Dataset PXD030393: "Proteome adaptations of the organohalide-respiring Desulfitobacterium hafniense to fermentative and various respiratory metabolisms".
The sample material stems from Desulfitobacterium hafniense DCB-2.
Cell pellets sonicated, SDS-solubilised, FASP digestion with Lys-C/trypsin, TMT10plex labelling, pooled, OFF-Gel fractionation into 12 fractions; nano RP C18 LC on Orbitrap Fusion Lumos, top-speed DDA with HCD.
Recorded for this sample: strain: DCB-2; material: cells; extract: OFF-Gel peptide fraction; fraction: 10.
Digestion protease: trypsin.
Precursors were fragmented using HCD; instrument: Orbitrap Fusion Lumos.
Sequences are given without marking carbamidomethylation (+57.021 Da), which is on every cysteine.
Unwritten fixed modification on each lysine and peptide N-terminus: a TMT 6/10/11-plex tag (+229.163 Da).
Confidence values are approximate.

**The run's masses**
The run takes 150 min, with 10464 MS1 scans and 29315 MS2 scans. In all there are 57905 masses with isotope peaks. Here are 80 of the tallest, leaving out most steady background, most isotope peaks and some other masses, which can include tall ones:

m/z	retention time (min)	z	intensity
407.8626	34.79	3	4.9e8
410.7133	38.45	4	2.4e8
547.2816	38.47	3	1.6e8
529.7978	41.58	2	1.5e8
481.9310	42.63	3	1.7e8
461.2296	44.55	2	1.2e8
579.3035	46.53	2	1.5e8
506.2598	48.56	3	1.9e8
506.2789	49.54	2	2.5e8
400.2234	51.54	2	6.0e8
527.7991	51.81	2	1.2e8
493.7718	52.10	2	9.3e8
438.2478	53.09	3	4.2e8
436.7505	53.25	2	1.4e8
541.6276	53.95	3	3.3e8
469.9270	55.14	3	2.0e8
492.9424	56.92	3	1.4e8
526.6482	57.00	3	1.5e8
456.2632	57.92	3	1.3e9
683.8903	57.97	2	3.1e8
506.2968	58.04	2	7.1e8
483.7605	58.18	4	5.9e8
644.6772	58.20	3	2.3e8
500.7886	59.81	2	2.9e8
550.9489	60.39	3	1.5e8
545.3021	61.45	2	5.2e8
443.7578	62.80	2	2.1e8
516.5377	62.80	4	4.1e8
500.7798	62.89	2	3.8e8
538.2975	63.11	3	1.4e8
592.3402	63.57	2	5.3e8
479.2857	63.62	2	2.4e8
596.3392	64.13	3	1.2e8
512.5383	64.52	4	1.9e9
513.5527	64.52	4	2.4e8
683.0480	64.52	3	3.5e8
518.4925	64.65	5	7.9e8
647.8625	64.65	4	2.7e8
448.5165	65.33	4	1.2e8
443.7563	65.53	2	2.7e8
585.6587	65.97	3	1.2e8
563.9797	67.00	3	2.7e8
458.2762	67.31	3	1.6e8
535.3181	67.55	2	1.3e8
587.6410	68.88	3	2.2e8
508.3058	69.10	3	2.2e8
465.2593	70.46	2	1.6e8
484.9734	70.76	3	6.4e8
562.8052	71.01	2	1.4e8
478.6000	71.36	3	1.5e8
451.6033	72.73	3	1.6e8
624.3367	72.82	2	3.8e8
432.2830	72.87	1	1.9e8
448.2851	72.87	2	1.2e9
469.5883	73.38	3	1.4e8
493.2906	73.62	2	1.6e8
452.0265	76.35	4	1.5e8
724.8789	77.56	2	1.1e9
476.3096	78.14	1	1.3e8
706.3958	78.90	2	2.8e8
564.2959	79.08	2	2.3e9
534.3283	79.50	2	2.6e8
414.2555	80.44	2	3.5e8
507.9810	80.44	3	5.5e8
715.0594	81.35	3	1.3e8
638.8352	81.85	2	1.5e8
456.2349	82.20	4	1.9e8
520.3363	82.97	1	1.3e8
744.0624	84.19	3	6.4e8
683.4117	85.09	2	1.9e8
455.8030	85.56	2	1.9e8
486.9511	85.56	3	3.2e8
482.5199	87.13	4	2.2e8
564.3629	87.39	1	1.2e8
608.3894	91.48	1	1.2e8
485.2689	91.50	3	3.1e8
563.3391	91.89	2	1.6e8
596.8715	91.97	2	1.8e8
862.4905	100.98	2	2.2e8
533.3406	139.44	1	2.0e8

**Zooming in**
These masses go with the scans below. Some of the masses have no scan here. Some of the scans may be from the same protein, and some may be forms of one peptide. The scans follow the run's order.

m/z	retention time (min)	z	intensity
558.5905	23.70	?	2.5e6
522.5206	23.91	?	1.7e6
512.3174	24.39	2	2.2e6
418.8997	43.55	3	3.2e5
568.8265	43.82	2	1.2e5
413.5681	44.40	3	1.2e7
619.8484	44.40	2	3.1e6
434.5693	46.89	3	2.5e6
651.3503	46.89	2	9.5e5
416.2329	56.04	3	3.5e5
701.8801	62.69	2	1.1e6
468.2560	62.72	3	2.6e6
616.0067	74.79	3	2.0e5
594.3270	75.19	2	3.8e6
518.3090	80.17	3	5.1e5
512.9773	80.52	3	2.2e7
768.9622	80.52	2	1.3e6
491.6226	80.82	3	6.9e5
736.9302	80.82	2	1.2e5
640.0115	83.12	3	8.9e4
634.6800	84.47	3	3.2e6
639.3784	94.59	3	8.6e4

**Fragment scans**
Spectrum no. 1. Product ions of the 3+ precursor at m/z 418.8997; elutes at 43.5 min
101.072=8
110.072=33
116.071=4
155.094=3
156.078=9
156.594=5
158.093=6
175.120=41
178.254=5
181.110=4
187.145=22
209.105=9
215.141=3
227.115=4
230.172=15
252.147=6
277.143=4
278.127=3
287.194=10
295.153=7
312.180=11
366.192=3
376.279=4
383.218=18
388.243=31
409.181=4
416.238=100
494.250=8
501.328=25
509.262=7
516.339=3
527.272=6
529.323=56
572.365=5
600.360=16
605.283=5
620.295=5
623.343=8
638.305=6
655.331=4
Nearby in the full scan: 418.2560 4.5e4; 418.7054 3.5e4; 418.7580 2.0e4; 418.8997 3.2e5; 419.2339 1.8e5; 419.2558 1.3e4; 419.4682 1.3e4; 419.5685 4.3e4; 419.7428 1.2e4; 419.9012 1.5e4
Annotated peaks: nothing assigned
Putative IDs: unknown

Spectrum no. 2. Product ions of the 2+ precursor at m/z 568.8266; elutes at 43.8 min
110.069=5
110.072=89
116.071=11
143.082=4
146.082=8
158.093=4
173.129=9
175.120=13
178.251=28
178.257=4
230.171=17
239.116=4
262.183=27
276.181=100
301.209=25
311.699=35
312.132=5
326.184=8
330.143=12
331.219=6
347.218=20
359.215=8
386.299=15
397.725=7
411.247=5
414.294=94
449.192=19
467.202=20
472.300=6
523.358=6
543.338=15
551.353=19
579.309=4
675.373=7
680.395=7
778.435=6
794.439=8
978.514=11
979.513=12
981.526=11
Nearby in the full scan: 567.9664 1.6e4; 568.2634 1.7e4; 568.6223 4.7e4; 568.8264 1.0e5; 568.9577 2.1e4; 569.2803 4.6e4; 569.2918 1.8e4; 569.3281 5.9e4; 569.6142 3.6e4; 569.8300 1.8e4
Annotated peaks: {"175.120": "y1", "778.435": "y7", "359.215": "b1", "472.300": "b2", "543.338": "b3", "680.395": "b4", "794.439": "b5", "397.725": "b5^2+", "158.093": "y1-17", "326.184": "y3-17", "331.219": "a1", "110.072": "imm(H)", "230.171": "intact tag"}
Putative IDs:
- ELAHNPAR (confidence 0.99)
Source protein: Molybdopterin oxidoreductase (Dhaf_1628, B8FPE9)

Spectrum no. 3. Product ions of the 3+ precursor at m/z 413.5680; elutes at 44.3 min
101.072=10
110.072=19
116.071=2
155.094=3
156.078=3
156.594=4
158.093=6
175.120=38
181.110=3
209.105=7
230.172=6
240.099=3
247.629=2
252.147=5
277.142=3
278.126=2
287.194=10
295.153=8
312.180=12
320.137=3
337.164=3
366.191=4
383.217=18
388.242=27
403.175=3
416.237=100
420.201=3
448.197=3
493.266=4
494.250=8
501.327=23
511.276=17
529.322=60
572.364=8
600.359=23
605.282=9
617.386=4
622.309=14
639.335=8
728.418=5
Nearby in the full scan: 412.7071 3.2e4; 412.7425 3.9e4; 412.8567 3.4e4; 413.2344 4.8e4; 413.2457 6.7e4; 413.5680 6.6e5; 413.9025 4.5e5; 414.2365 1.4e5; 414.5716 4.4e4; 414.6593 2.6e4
Annotated peaks: {"175.120": "y1", "312.180": "y2", "156.594": "y2^2+", "383.217": "y3", "511.276": "y4", "639.335": "y5", "287.194": "b1", "416.237": "b2", "529.322": "b3", "600.359": "b4", "728.418": "b5", "158.093": "y1-17", "295.153": "y2-17", "366.191": "y3-17", "493.266": "y4-18", "494.250": "y4-17", "247.629": "y4-17^2+", "622.309": "y5-17", "388.242": "a2", "501.327": "a3", "572.364": "a4", "181.110": "internal AH-28", "209.105": "internal AH", "337.164": "internal QAH", "101.072": "imm(Q)", "110.072": "imm(H)", "230.172": "intact tag"}
Putative IDs:
- GELAQQAHR (confidence 0.99)
Source protein: Polynucleotide adenylyltransferase region (Dhaf_3428, B8FPL4)

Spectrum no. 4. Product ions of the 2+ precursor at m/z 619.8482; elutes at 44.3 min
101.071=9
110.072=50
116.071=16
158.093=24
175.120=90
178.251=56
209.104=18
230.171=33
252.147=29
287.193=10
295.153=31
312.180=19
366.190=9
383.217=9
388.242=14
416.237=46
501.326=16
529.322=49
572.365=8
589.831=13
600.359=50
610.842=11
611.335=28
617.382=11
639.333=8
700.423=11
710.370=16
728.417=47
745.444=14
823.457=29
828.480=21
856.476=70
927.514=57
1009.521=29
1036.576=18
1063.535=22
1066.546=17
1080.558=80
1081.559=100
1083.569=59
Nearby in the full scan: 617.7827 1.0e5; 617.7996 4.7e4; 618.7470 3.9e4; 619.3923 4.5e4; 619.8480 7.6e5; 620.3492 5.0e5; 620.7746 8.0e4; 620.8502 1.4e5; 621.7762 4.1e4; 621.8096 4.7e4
The same neutral mass as scan 3, in a different charge state and at about the same time. Shared peaks include that scan's b2, b3, b4, b5, y1, y2, y3 and y5.
Annotated peaks: {"175.120": "y1", "312.180": "y2", "383.217": "y3", "639.333": "y5", "710.370": "y6", "823.457": "y7", "287.193": "b1", "416.237": "b2", "529.322": "b3", "600.359": "b4", "728.417": "b5", "856.476": "b6", "927.514": "b7", "158.093": "y1-17", "295.153": "y2-17", "366.190": "y3-17", "388.242": "a2", "501.326": "a3", "572.365": "a4", "700.423": "a5", "828.480": "a6", "610.842": "p-18^2+", "611.335": "p-17^2+", "209.104": "internal AH", "101.071": "imm(Q)", "110.072": "imm(H)", "230.171": "intact tag"}
Putative IDs:
- GELAQQAHR (confidence 0.99)
Source protein: Polynucleotide adenylyltransferase region (Dhaf_3428, B8FPL4)

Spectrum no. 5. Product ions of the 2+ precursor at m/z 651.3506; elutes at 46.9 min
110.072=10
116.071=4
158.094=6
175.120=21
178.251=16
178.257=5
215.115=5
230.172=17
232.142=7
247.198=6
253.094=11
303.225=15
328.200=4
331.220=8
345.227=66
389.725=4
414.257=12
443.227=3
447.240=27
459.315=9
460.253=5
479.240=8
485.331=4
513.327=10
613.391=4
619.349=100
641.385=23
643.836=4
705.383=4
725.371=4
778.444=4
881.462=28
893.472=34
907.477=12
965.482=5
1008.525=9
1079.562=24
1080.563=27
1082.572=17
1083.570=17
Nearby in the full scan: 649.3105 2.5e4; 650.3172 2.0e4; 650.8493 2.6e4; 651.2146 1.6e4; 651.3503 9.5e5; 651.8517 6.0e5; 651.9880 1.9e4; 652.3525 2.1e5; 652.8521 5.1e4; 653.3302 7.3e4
Annotated peaks: {"175.120": "y1", "232.142": "y2", "345.227": "y3", "460.253": "y4", "725.371": "y6", "331.220": "b1", "705.383": "b4", "479.240": "b6^2+", "158.094": "y1-17", "215.115": "y2-17", "328.200": "y3-17", "443.227": "y4-17", "907.477": "y8-64", "414.257": "b2-64", "513.327": "b3-64", "641.385": "b4-64", "778.444": "b5-64", "893.472": "b6-64", "303.225": "a1", "619.349": "p-64^2+", "110.072": "imm(H)", "230.172": "intact tag"}
Putative IDs:
- TM(+15.99)VQHDIGR (confidence 0.99)
Source protein: Polynucleotide adenylyltransferase region (Dhaf_3428, B8FPL4)

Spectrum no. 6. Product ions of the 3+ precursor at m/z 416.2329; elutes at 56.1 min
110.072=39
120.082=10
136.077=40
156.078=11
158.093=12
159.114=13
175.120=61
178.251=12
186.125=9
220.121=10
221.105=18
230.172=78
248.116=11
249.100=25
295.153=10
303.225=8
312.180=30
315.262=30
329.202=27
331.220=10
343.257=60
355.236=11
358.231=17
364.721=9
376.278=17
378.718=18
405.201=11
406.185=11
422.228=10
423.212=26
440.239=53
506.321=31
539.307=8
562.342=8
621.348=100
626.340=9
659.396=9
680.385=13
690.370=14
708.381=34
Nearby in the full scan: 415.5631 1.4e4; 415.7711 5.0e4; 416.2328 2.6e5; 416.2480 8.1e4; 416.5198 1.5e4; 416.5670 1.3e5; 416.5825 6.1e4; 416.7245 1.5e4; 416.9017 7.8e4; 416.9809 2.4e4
Annotated peaks: {"175.120": "y1", "312.180": "y2", "440.239": "y3", "539.307": "y4", "626.340": "y5", "343.257": "b1", "506.321": "b2", "621.348": "b3", "708.381": "b4", "158.093": "y1-17", "295.153": "y2-17", "422.228": "y3-18", "423.212": "y3-17", "690.370": "b4-18", "315.262": "a1", "680.385": "a4", "110.072": "imm(H)", "136.077": "imm(Y)", "230.172": "intact tag"}
Putative IDs:
- IYDSVQHR (confidence 0.99)
Source protein: tRNA 2-selenouridine synthase (Dhaf_3130, B8G092)

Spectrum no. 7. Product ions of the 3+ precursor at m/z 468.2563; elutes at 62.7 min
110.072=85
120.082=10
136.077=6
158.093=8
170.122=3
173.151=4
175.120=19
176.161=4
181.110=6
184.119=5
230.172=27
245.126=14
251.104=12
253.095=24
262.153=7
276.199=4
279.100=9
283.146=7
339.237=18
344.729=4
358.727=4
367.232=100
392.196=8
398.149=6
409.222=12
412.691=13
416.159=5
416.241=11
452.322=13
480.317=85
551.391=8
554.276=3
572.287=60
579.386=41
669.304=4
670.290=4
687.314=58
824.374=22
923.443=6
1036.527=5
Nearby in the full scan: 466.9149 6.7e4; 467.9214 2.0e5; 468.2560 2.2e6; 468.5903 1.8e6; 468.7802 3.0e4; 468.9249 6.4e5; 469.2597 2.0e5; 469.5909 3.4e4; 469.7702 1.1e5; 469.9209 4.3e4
Annotated peaks: {"175.120": "y1", "262.153": "y2", "409.222": "y3", "572.287": "y4", "687.314": "y5", "824.374": "y6", "412.691": "y6^2+", "923.443": "y7", "1036.527": "y8", "367.232": "b1", "184.119": "b1^2+", "480.317": "b2", "579.386": "b3", "358.727": "b4^2+", "416.241": "b5^2+", "158.093": "y1-17", "245.126": "y2-17", "392.196": "y3-17", "554.276": "y4-18", "669.304": "y5-18", "670.290": "y5-17", "339.237": "a1", "452.322": "a2", "551.391": "a3", "251.104": "internal DY-28", "253.095": "internal HD", "279.100": "internal DY", "416.159": "internal HDY", "110.072": "imm(H)", "120.082": "imm(F)", "136.077": "imm(Y)", "230.172": "intact tag"}
Putative IDs:
- HLVHDYFSR (confidence 0.99)
Source protein: tRNA 2-selenouridine synthase (Dhaf_3130, B8G092)

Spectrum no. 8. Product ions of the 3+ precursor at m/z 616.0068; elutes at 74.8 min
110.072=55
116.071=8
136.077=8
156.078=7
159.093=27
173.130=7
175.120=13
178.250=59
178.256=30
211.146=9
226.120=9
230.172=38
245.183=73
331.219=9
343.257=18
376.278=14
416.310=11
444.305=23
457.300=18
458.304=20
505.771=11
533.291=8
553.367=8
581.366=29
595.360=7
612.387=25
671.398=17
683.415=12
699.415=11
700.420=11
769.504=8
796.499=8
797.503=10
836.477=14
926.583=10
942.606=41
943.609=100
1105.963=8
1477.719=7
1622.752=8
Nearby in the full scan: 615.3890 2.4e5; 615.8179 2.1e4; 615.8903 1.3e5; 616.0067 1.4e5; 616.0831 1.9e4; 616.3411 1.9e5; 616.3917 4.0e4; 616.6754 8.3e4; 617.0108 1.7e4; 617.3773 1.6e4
Annotated peaks: {"175.120": "y1", "612.387": "y5", "699.415": "y6", "836.477": "y7", "331.219": "b1", "444.305": "b2", "581.366": "b3", "505.771": "b6^2+", "595.360": "y5-17", "416.310": "a2", "553.367": "a3", "110.072": "imm(H)", "159.093": "imm(W)", "230.172": "intact tag"}
Putative IDs:
- TIHWQDHSPLLNR (confidence 0.99)
Source protein: Methyltransferase type 11 (Dhaf_3142, B8G0A4)

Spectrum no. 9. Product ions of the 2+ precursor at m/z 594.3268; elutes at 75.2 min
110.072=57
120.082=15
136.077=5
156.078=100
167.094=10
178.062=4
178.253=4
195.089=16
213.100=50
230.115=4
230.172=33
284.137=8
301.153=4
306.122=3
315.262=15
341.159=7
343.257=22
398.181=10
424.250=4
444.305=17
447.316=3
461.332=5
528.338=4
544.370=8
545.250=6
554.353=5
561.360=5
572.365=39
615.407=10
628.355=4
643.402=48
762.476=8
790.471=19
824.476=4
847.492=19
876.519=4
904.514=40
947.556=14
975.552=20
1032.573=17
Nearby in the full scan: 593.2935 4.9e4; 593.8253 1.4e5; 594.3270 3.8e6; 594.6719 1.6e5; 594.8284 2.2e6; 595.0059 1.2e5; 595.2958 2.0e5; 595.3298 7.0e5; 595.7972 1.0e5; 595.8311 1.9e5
Annotated peaks: {"156.078": "y1", "213.100": "y2", "284.137": "y3", "341.159": "y4", "398.181": "y5", "545.250": "y6", "343.257": "b1", "444.305": "b2", "572.365": "b3", "643.402": "b4", "790.471": "b5", "847.492": "b6", "904.514": "b7", "975.552": "b8", "1032.573": "b9", "195.089": "y2-18", "554.353": "b3-18", "315.262": "a1", "544.370": "a3", "615.407": "a4", "762.476": "a5", "876.519": "a7", "947.556": "a8", "230.115": "internal TQ", "301.153": "internal TQA", "110.072": "imm(H)", "120.082": "imm(F)", "230.172": "intact tag"}
Putative IDs:
- ITQAFGGAGH (confidence 0.99)
Source protein: Polynucleotide adenylyltransferase region (Dhaf_3428, B8FPL4)

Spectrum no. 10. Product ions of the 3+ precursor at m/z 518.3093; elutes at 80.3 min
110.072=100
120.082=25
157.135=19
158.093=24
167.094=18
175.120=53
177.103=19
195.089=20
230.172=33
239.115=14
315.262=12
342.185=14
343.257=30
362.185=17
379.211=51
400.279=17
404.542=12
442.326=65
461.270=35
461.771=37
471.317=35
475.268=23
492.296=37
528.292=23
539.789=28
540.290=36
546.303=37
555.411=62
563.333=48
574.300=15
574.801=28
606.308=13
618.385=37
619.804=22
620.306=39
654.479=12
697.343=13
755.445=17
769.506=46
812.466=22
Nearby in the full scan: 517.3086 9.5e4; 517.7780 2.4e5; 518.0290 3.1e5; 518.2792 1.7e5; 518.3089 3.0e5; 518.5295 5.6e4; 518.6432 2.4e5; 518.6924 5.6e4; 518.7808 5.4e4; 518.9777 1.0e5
Annotated peaks: nothing assigned
Putative IDs: no peptide assigned

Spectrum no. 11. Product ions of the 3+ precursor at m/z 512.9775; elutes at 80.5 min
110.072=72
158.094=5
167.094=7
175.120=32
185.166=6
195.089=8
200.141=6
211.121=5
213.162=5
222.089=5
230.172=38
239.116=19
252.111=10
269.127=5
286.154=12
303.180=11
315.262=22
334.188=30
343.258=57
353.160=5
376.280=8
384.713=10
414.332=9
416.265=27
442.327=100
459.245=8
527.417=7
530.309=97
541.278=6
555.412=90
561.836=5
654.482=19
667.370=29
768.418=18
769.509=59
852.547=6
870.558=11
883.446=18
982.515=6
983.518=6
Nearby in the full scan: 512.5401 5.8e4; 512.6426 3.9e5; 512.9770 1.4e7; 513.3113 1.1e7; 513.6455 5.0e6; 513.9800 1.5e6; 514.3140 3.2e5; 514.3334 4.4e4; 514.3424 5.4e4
Annotated peaks: {"175.120": "y1", "303.180": "y2", "416.265": "y3", "530.309": "y4", "667.370": "y5", "334.188": "y5^2+", "768.418": "y6", "384.713": "y6^2+", "883.446": "y7", "982.515": "y8", "343.258": "b1", "442.327": "b2", "555.412": "b3", "654.482": "b4", "769.509": "b5", "870.558": "b6", "158.094": "y1-17", "286.154": "y2-17", "852.547": "b6-18", "315.262": "a1", "414.332": "a2", "527.417": "a3", "185.166": "internal VL-28", "211.121": "internal TH-28", "213.162": "internal VL", "239.116": "internal TH", "252.111": "internal HN", "353.160": "internal THN", "110.072": "imm(H)", "230.172": "intact tag", "983.518": "y8 isotope"}
Putative IDs:
- IVLVDTHNLQR (confidence 0.99)
Source protein: Polynucleotide adenylyltransferase region (Dhaf_3428, B8FPL4)

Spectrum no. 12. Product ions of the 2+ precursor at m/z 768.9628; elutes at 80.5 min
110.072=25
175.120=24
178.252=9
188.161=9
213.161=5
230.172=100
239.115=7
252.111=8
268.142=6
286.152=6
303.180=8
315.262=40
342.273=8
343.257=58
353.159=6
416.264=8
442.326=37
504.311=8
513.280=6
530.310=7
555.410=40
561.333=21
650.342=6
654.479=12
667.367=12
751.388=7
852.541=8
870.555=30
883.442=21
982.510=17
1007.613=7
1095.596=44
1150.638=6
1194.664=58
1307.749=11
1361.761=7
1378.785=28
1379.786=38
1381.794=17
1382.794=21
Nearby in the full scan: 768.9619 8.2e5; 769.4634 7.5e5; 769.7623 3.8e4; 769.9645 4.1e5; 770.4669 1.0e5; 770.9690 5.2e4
Same neutral mass as scan 11, in a different charge state and at about the same time. Shared peaks include that scan's b6, y1, y2, y3, y4, y5, y7 and y8.
Annotated peaks: {"175.120": "y1", "303.180": "y2", "416.264": "y3", "530.310": "y4", "667.367": "y5", "883.442": "y7", "982.510": "y8", "1095.596": "y9", "1194.664": "y10", "343.257": "b1", "442.326": "b2", "555.410": "b3", "654.479": "b4", "870.555": "b6", "1007.613": "b7", "504.311": "b7^2+", "561.333": "b8^2+", "286.152": "y2-17", "513.280": "y4-17", "650.342": "y5-17", "751.388": "y6-17", "852.541": "b6-18", "315.262": "a1", "213.161": "internal VL", "239.115": "internal TH", "252.111": "internal HN", "353.159": "internal THN", "110.072": "imm(H)", "230.172": "intact tag"}
Putative IDs:
- IVLVDTHNLQR (confidence 0.99)
Source protein: Polynucleotide adenylyltransferase region (Dhaf_3428, B8FPL4)

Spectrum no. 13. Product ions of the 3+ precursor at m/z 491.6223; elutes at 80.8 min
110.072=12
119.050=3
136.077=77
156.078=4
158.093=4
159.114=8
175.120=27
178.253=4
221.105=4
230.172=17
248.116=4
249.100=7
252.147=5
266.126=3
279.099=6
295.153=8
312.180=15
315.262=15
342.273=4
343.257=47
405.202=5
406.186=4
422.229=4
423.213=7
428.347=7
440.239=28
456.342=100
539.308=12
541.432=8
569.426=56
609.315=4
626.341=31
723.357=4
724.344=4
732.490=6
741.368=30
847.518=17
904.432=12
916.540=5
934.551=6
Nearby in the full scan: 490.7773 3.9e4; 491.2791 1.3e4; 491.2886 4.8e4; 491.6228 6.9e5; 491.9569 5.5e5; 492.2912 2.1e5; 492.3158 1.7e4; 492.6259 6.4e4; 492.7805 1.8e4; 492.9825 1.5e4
Compared with scan 6, this peptide measures about 226.17 Da heavier. Shared peaks include that scan's b1, y1, y2, y3, y4 and y5. Shifted by that mass: scan 6's b2 to 732.490 (b4 here), b3 to 847.518 (b5 here), b4 to 934.551 (b6 here).
Annotated peaks: {"175.120": "y1", "312.180": "y2", "440.239": "y3", "539.308": "y4", "626.341": "y5", "741.368": "y6", "904.432": "y7", "343.257": "b1", "456.342": "b2", "569.426": "b3", "732.490": "b4", "847.518": "b5", "934.551": "b6", "158.093": "y1-17", "295.153": "y2-17", "422.229": "y3-18", "423.213": "y3-17", "609.315": "y5-17", "723.357": "y6-18", "724.344": "y6-17", "916.540": "b6-18", "315.262": "a1", "428.347": "a2", "541.432": "a3", "266.126": "internal QH", "279.099": "internal YD", "110.072": "imm(H)", "136.077": "imm(Y)", "230.172": "intact tag"}
Putative IDs:
- ILIYDSVQHR (confidence 0.99)
Source protein: tRNA 2-selenouridine synthase (Dhaf_3130, B8G092)

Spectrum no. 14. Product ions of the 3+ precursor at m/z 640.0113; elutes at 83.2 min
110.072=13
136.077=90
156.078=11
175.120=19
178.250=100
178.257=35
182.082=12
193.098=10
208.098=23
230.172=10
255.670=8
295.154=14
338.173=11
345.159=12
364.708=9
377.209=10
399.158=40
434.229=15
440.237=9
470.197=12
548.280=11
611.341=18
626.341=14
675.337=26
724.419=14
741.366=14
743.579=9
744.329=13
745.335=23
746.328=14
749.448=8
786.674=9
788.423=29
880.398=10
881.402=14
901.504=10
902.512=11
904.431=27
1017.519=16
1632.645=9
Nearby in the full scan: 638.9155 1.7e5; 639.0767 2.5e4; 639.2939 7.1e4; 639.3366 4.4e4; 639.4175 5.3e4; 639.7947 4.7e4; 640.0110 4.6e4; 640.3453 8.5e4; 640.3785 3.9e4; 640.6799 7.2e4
Relative to scan 13, this peptide measures about 445.17 Da heavier. The peaks in common include scan 13's y1, y3, y5, y6 and y7. Shifted by that mass: scan 13's b1 to 788.423 (b5 here), b2 to 901.504 (b6 here).
Annotated peaks: {"175.120": "y1", "440.237": "y3", "626.341": "y5", "741.366": "y6", "904.431": "y7", "1017.519": "y8", "377.209": "b1", "434.229": "b2", "675.337": "b4", "788.423": "b5", "901.504": "b6", "295.154": "y2-17", "611.341": "b4-64", "724.419": "b5-64", "110.072": "imm(H)", "136.077": "imm(Y)", "230.172": "intact tag", "902.512": "b6 isotope"}
Putative IDs:
- M(+15.99)GP(+15.99)QILIYDSVQHR (confidence 0.75)
- something unlisted (confidence 0.25)
Source protein: tRNA 2-selenouridine synthase (Dhaf_3130, B8G092), if the peptide is right

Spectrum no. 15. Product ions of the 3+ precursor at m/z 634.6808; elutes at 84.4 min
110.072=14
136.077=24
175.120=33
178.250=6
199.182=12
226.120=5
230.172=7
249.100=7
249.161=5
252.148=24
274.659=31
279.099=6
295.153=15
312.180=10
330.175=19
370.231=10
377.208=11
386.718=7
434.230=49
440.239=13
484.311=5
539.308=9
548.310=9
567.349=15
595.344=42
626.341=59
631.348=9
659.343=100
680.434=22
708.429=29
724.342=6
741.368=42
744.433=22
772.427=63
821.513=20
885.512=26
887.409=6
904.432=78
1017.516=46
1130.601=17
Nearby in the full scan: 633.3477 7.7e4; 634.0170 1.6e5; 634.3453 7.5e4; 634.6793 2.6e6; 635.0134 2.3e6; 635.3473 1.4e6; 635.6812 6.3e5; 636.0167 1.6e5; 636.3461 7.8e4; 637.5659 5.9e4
Against scan 13, the neutral mass is about 429.18 Da heavier. Shared peaks include scan 13's y1, y2, y3, y4, y5, y6 and y7. Shifted by that mass: that scan's b1 to 772.427 (b5 here), b2 to 885.512 (b6 here).
Annotated peaks: {"175.120": "y1", "312.180": "y2", "440.239": "y3", "539.308": "y4", "626.341": "y5", "741.368": "y6", "904.432": "y7", "1017.516": "y8", "1130.601": "y9", "377.208": "b1", "434.230": "b2", "659.343": "b4", "772.427": "b5", "885.512": "b6", "295.153": "y2-17", "724.342": "y6-17", "887.409": "y7-17", "370.231": "b2-64", "595.344": "b4-64", "708.429": "b5-64", "821.513": "b6-64", "631.348": "a4", "744.433": "a5", "226.120": "internal PQ", "279.099": "internal YD", "110.072": "imm(H)", "136.077": "imm(Y)", "230.172": "intact tag"}
Putative IDs:
- M(+15.99)GPQILIYDSVQHR (confidence 0.99)
Source protein: tRNA 2-selenouridine synthase (Dhaf_3130, B8G092)

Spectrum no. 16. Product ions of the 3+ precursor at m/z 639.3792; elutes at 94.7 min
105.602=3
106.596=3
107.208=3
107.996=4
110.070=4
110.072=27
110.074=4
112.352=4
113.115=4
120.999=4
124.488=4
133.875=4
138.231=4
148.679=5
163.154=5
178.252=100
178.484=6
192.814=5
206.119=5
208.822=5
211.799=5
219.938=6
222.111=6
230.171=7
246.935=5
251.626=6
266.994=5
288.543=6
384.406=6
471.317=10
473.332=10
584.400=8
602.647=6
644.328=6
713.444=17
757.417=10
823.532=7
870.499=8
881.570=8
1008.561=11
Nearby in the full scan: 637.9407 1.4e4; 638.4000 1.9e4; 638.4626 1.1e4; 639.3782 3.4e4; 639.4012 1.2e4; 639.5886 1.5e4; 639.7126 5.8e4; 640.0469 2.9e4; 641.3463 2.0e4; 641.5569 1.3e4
Annotated peaks: {"644.328": "y5", "757.417": "y6", "870.499": "y7", "471.317": "b3", "584.400": "b4", "713.444": "b5", "110.072": "imm(H)", "230.171": "intact tag"}
Putative IDs:
- IGALEPVHLLHANFR (confidence 0.90)
Source protein: Rhamnan synthesis F (Dhaf_4462, B8FVR3)

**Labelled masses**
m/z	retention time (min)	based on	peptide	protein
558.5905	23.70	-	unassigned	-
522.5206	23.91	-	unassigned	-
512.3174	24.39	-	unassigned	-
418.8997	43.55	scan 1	unassigned	-
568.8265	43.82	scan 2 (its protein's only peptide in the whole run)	ELAHNPAR	Molybdopterin oxidoreductase (B8FPE9) (rests on one peptide)
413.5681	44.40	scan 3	GELAQQAHR	Polynucleotide adenylyltransferase region (B8FPL4)
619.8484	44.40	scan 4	GELAQQAHR	Polynucleotide adenylyltransferase region (B8FPL4)
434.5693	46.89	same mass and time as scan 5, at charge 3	TM(+15.99)VQHDIGR	Polynucleotide adenylyltransferase region (B8FPL4)
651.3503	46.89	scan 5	TM(+15.99)VQHDIGR	Polynucleotide adenylyltransferase region (B8FPL4)
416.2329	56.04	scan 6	IYDSVQHR	tRNA 2-selenouridine synthase (B8G092)
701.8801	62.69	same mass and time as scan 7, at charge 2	HLVHDYFSR	tRNA 2-selenouridine synthase (B8G092)
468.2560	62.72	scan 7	HLVHDYFSR	tRNA 2-selenouridine synthase (B8G092)
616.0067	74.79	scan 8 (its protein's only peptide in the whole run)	TIHWQDHSPLLNR	Methyltransferase type 11 (B8G0A4) (rests on one peptide)
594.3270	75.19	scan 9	ITQAFGGAGH	Polynucleotide adenylyltransferase region (B8FPL4)
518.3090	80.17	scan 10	unassigned	-
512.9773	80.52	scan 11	IVLVDTHNLQR	Polynucleotide adenylyltransferase region (B8FPL4)
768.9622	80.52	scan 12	IVLVDTHNLQR	Polynucleotide adenylyltransferase region (B8FPL4)
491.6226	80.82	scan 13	ILIYDSVQHR	tRNA 2-selenouridine synthase (B8G092)
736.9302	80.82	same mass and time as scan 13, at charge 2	ILIYDSVQHR	tRNA 2-selenouridine synthase (B8G092)
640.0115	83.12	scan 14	M(+15.99)GP(+15.99)QILIYDSVQHR (uncertain)	tRNA 2-selenouridine synthase (B8G092), if the peptide is right
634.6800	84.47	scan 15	M(+15.99)GPQILIYDSVQHR	tRNA 2-selenouridine synthase (B8G092)
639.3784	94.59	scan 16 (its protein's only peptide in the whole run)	IGALEPVHLLHANFR	Rhamnan synthesis F (B8FVR3) (rests on one peptide)

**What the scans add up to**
- Scans 3, 4, 5, 9, 11 and 12: 4 peptides of Polynucleotide adenylyltransferase region (Dhaf_3428, B8FPL4). These scans cover residues 67-77, 264-273, 295-303 and 392-400 of its 873 residues.
- Scans 6, 7, 13 and 15: 4 peptides of tRNA 2-selenouridine synthase (Dhaf_3130, B8G092). These scans cover residues 126-134 and 234-247 of its 358 residues. Scan 14 may belong here too.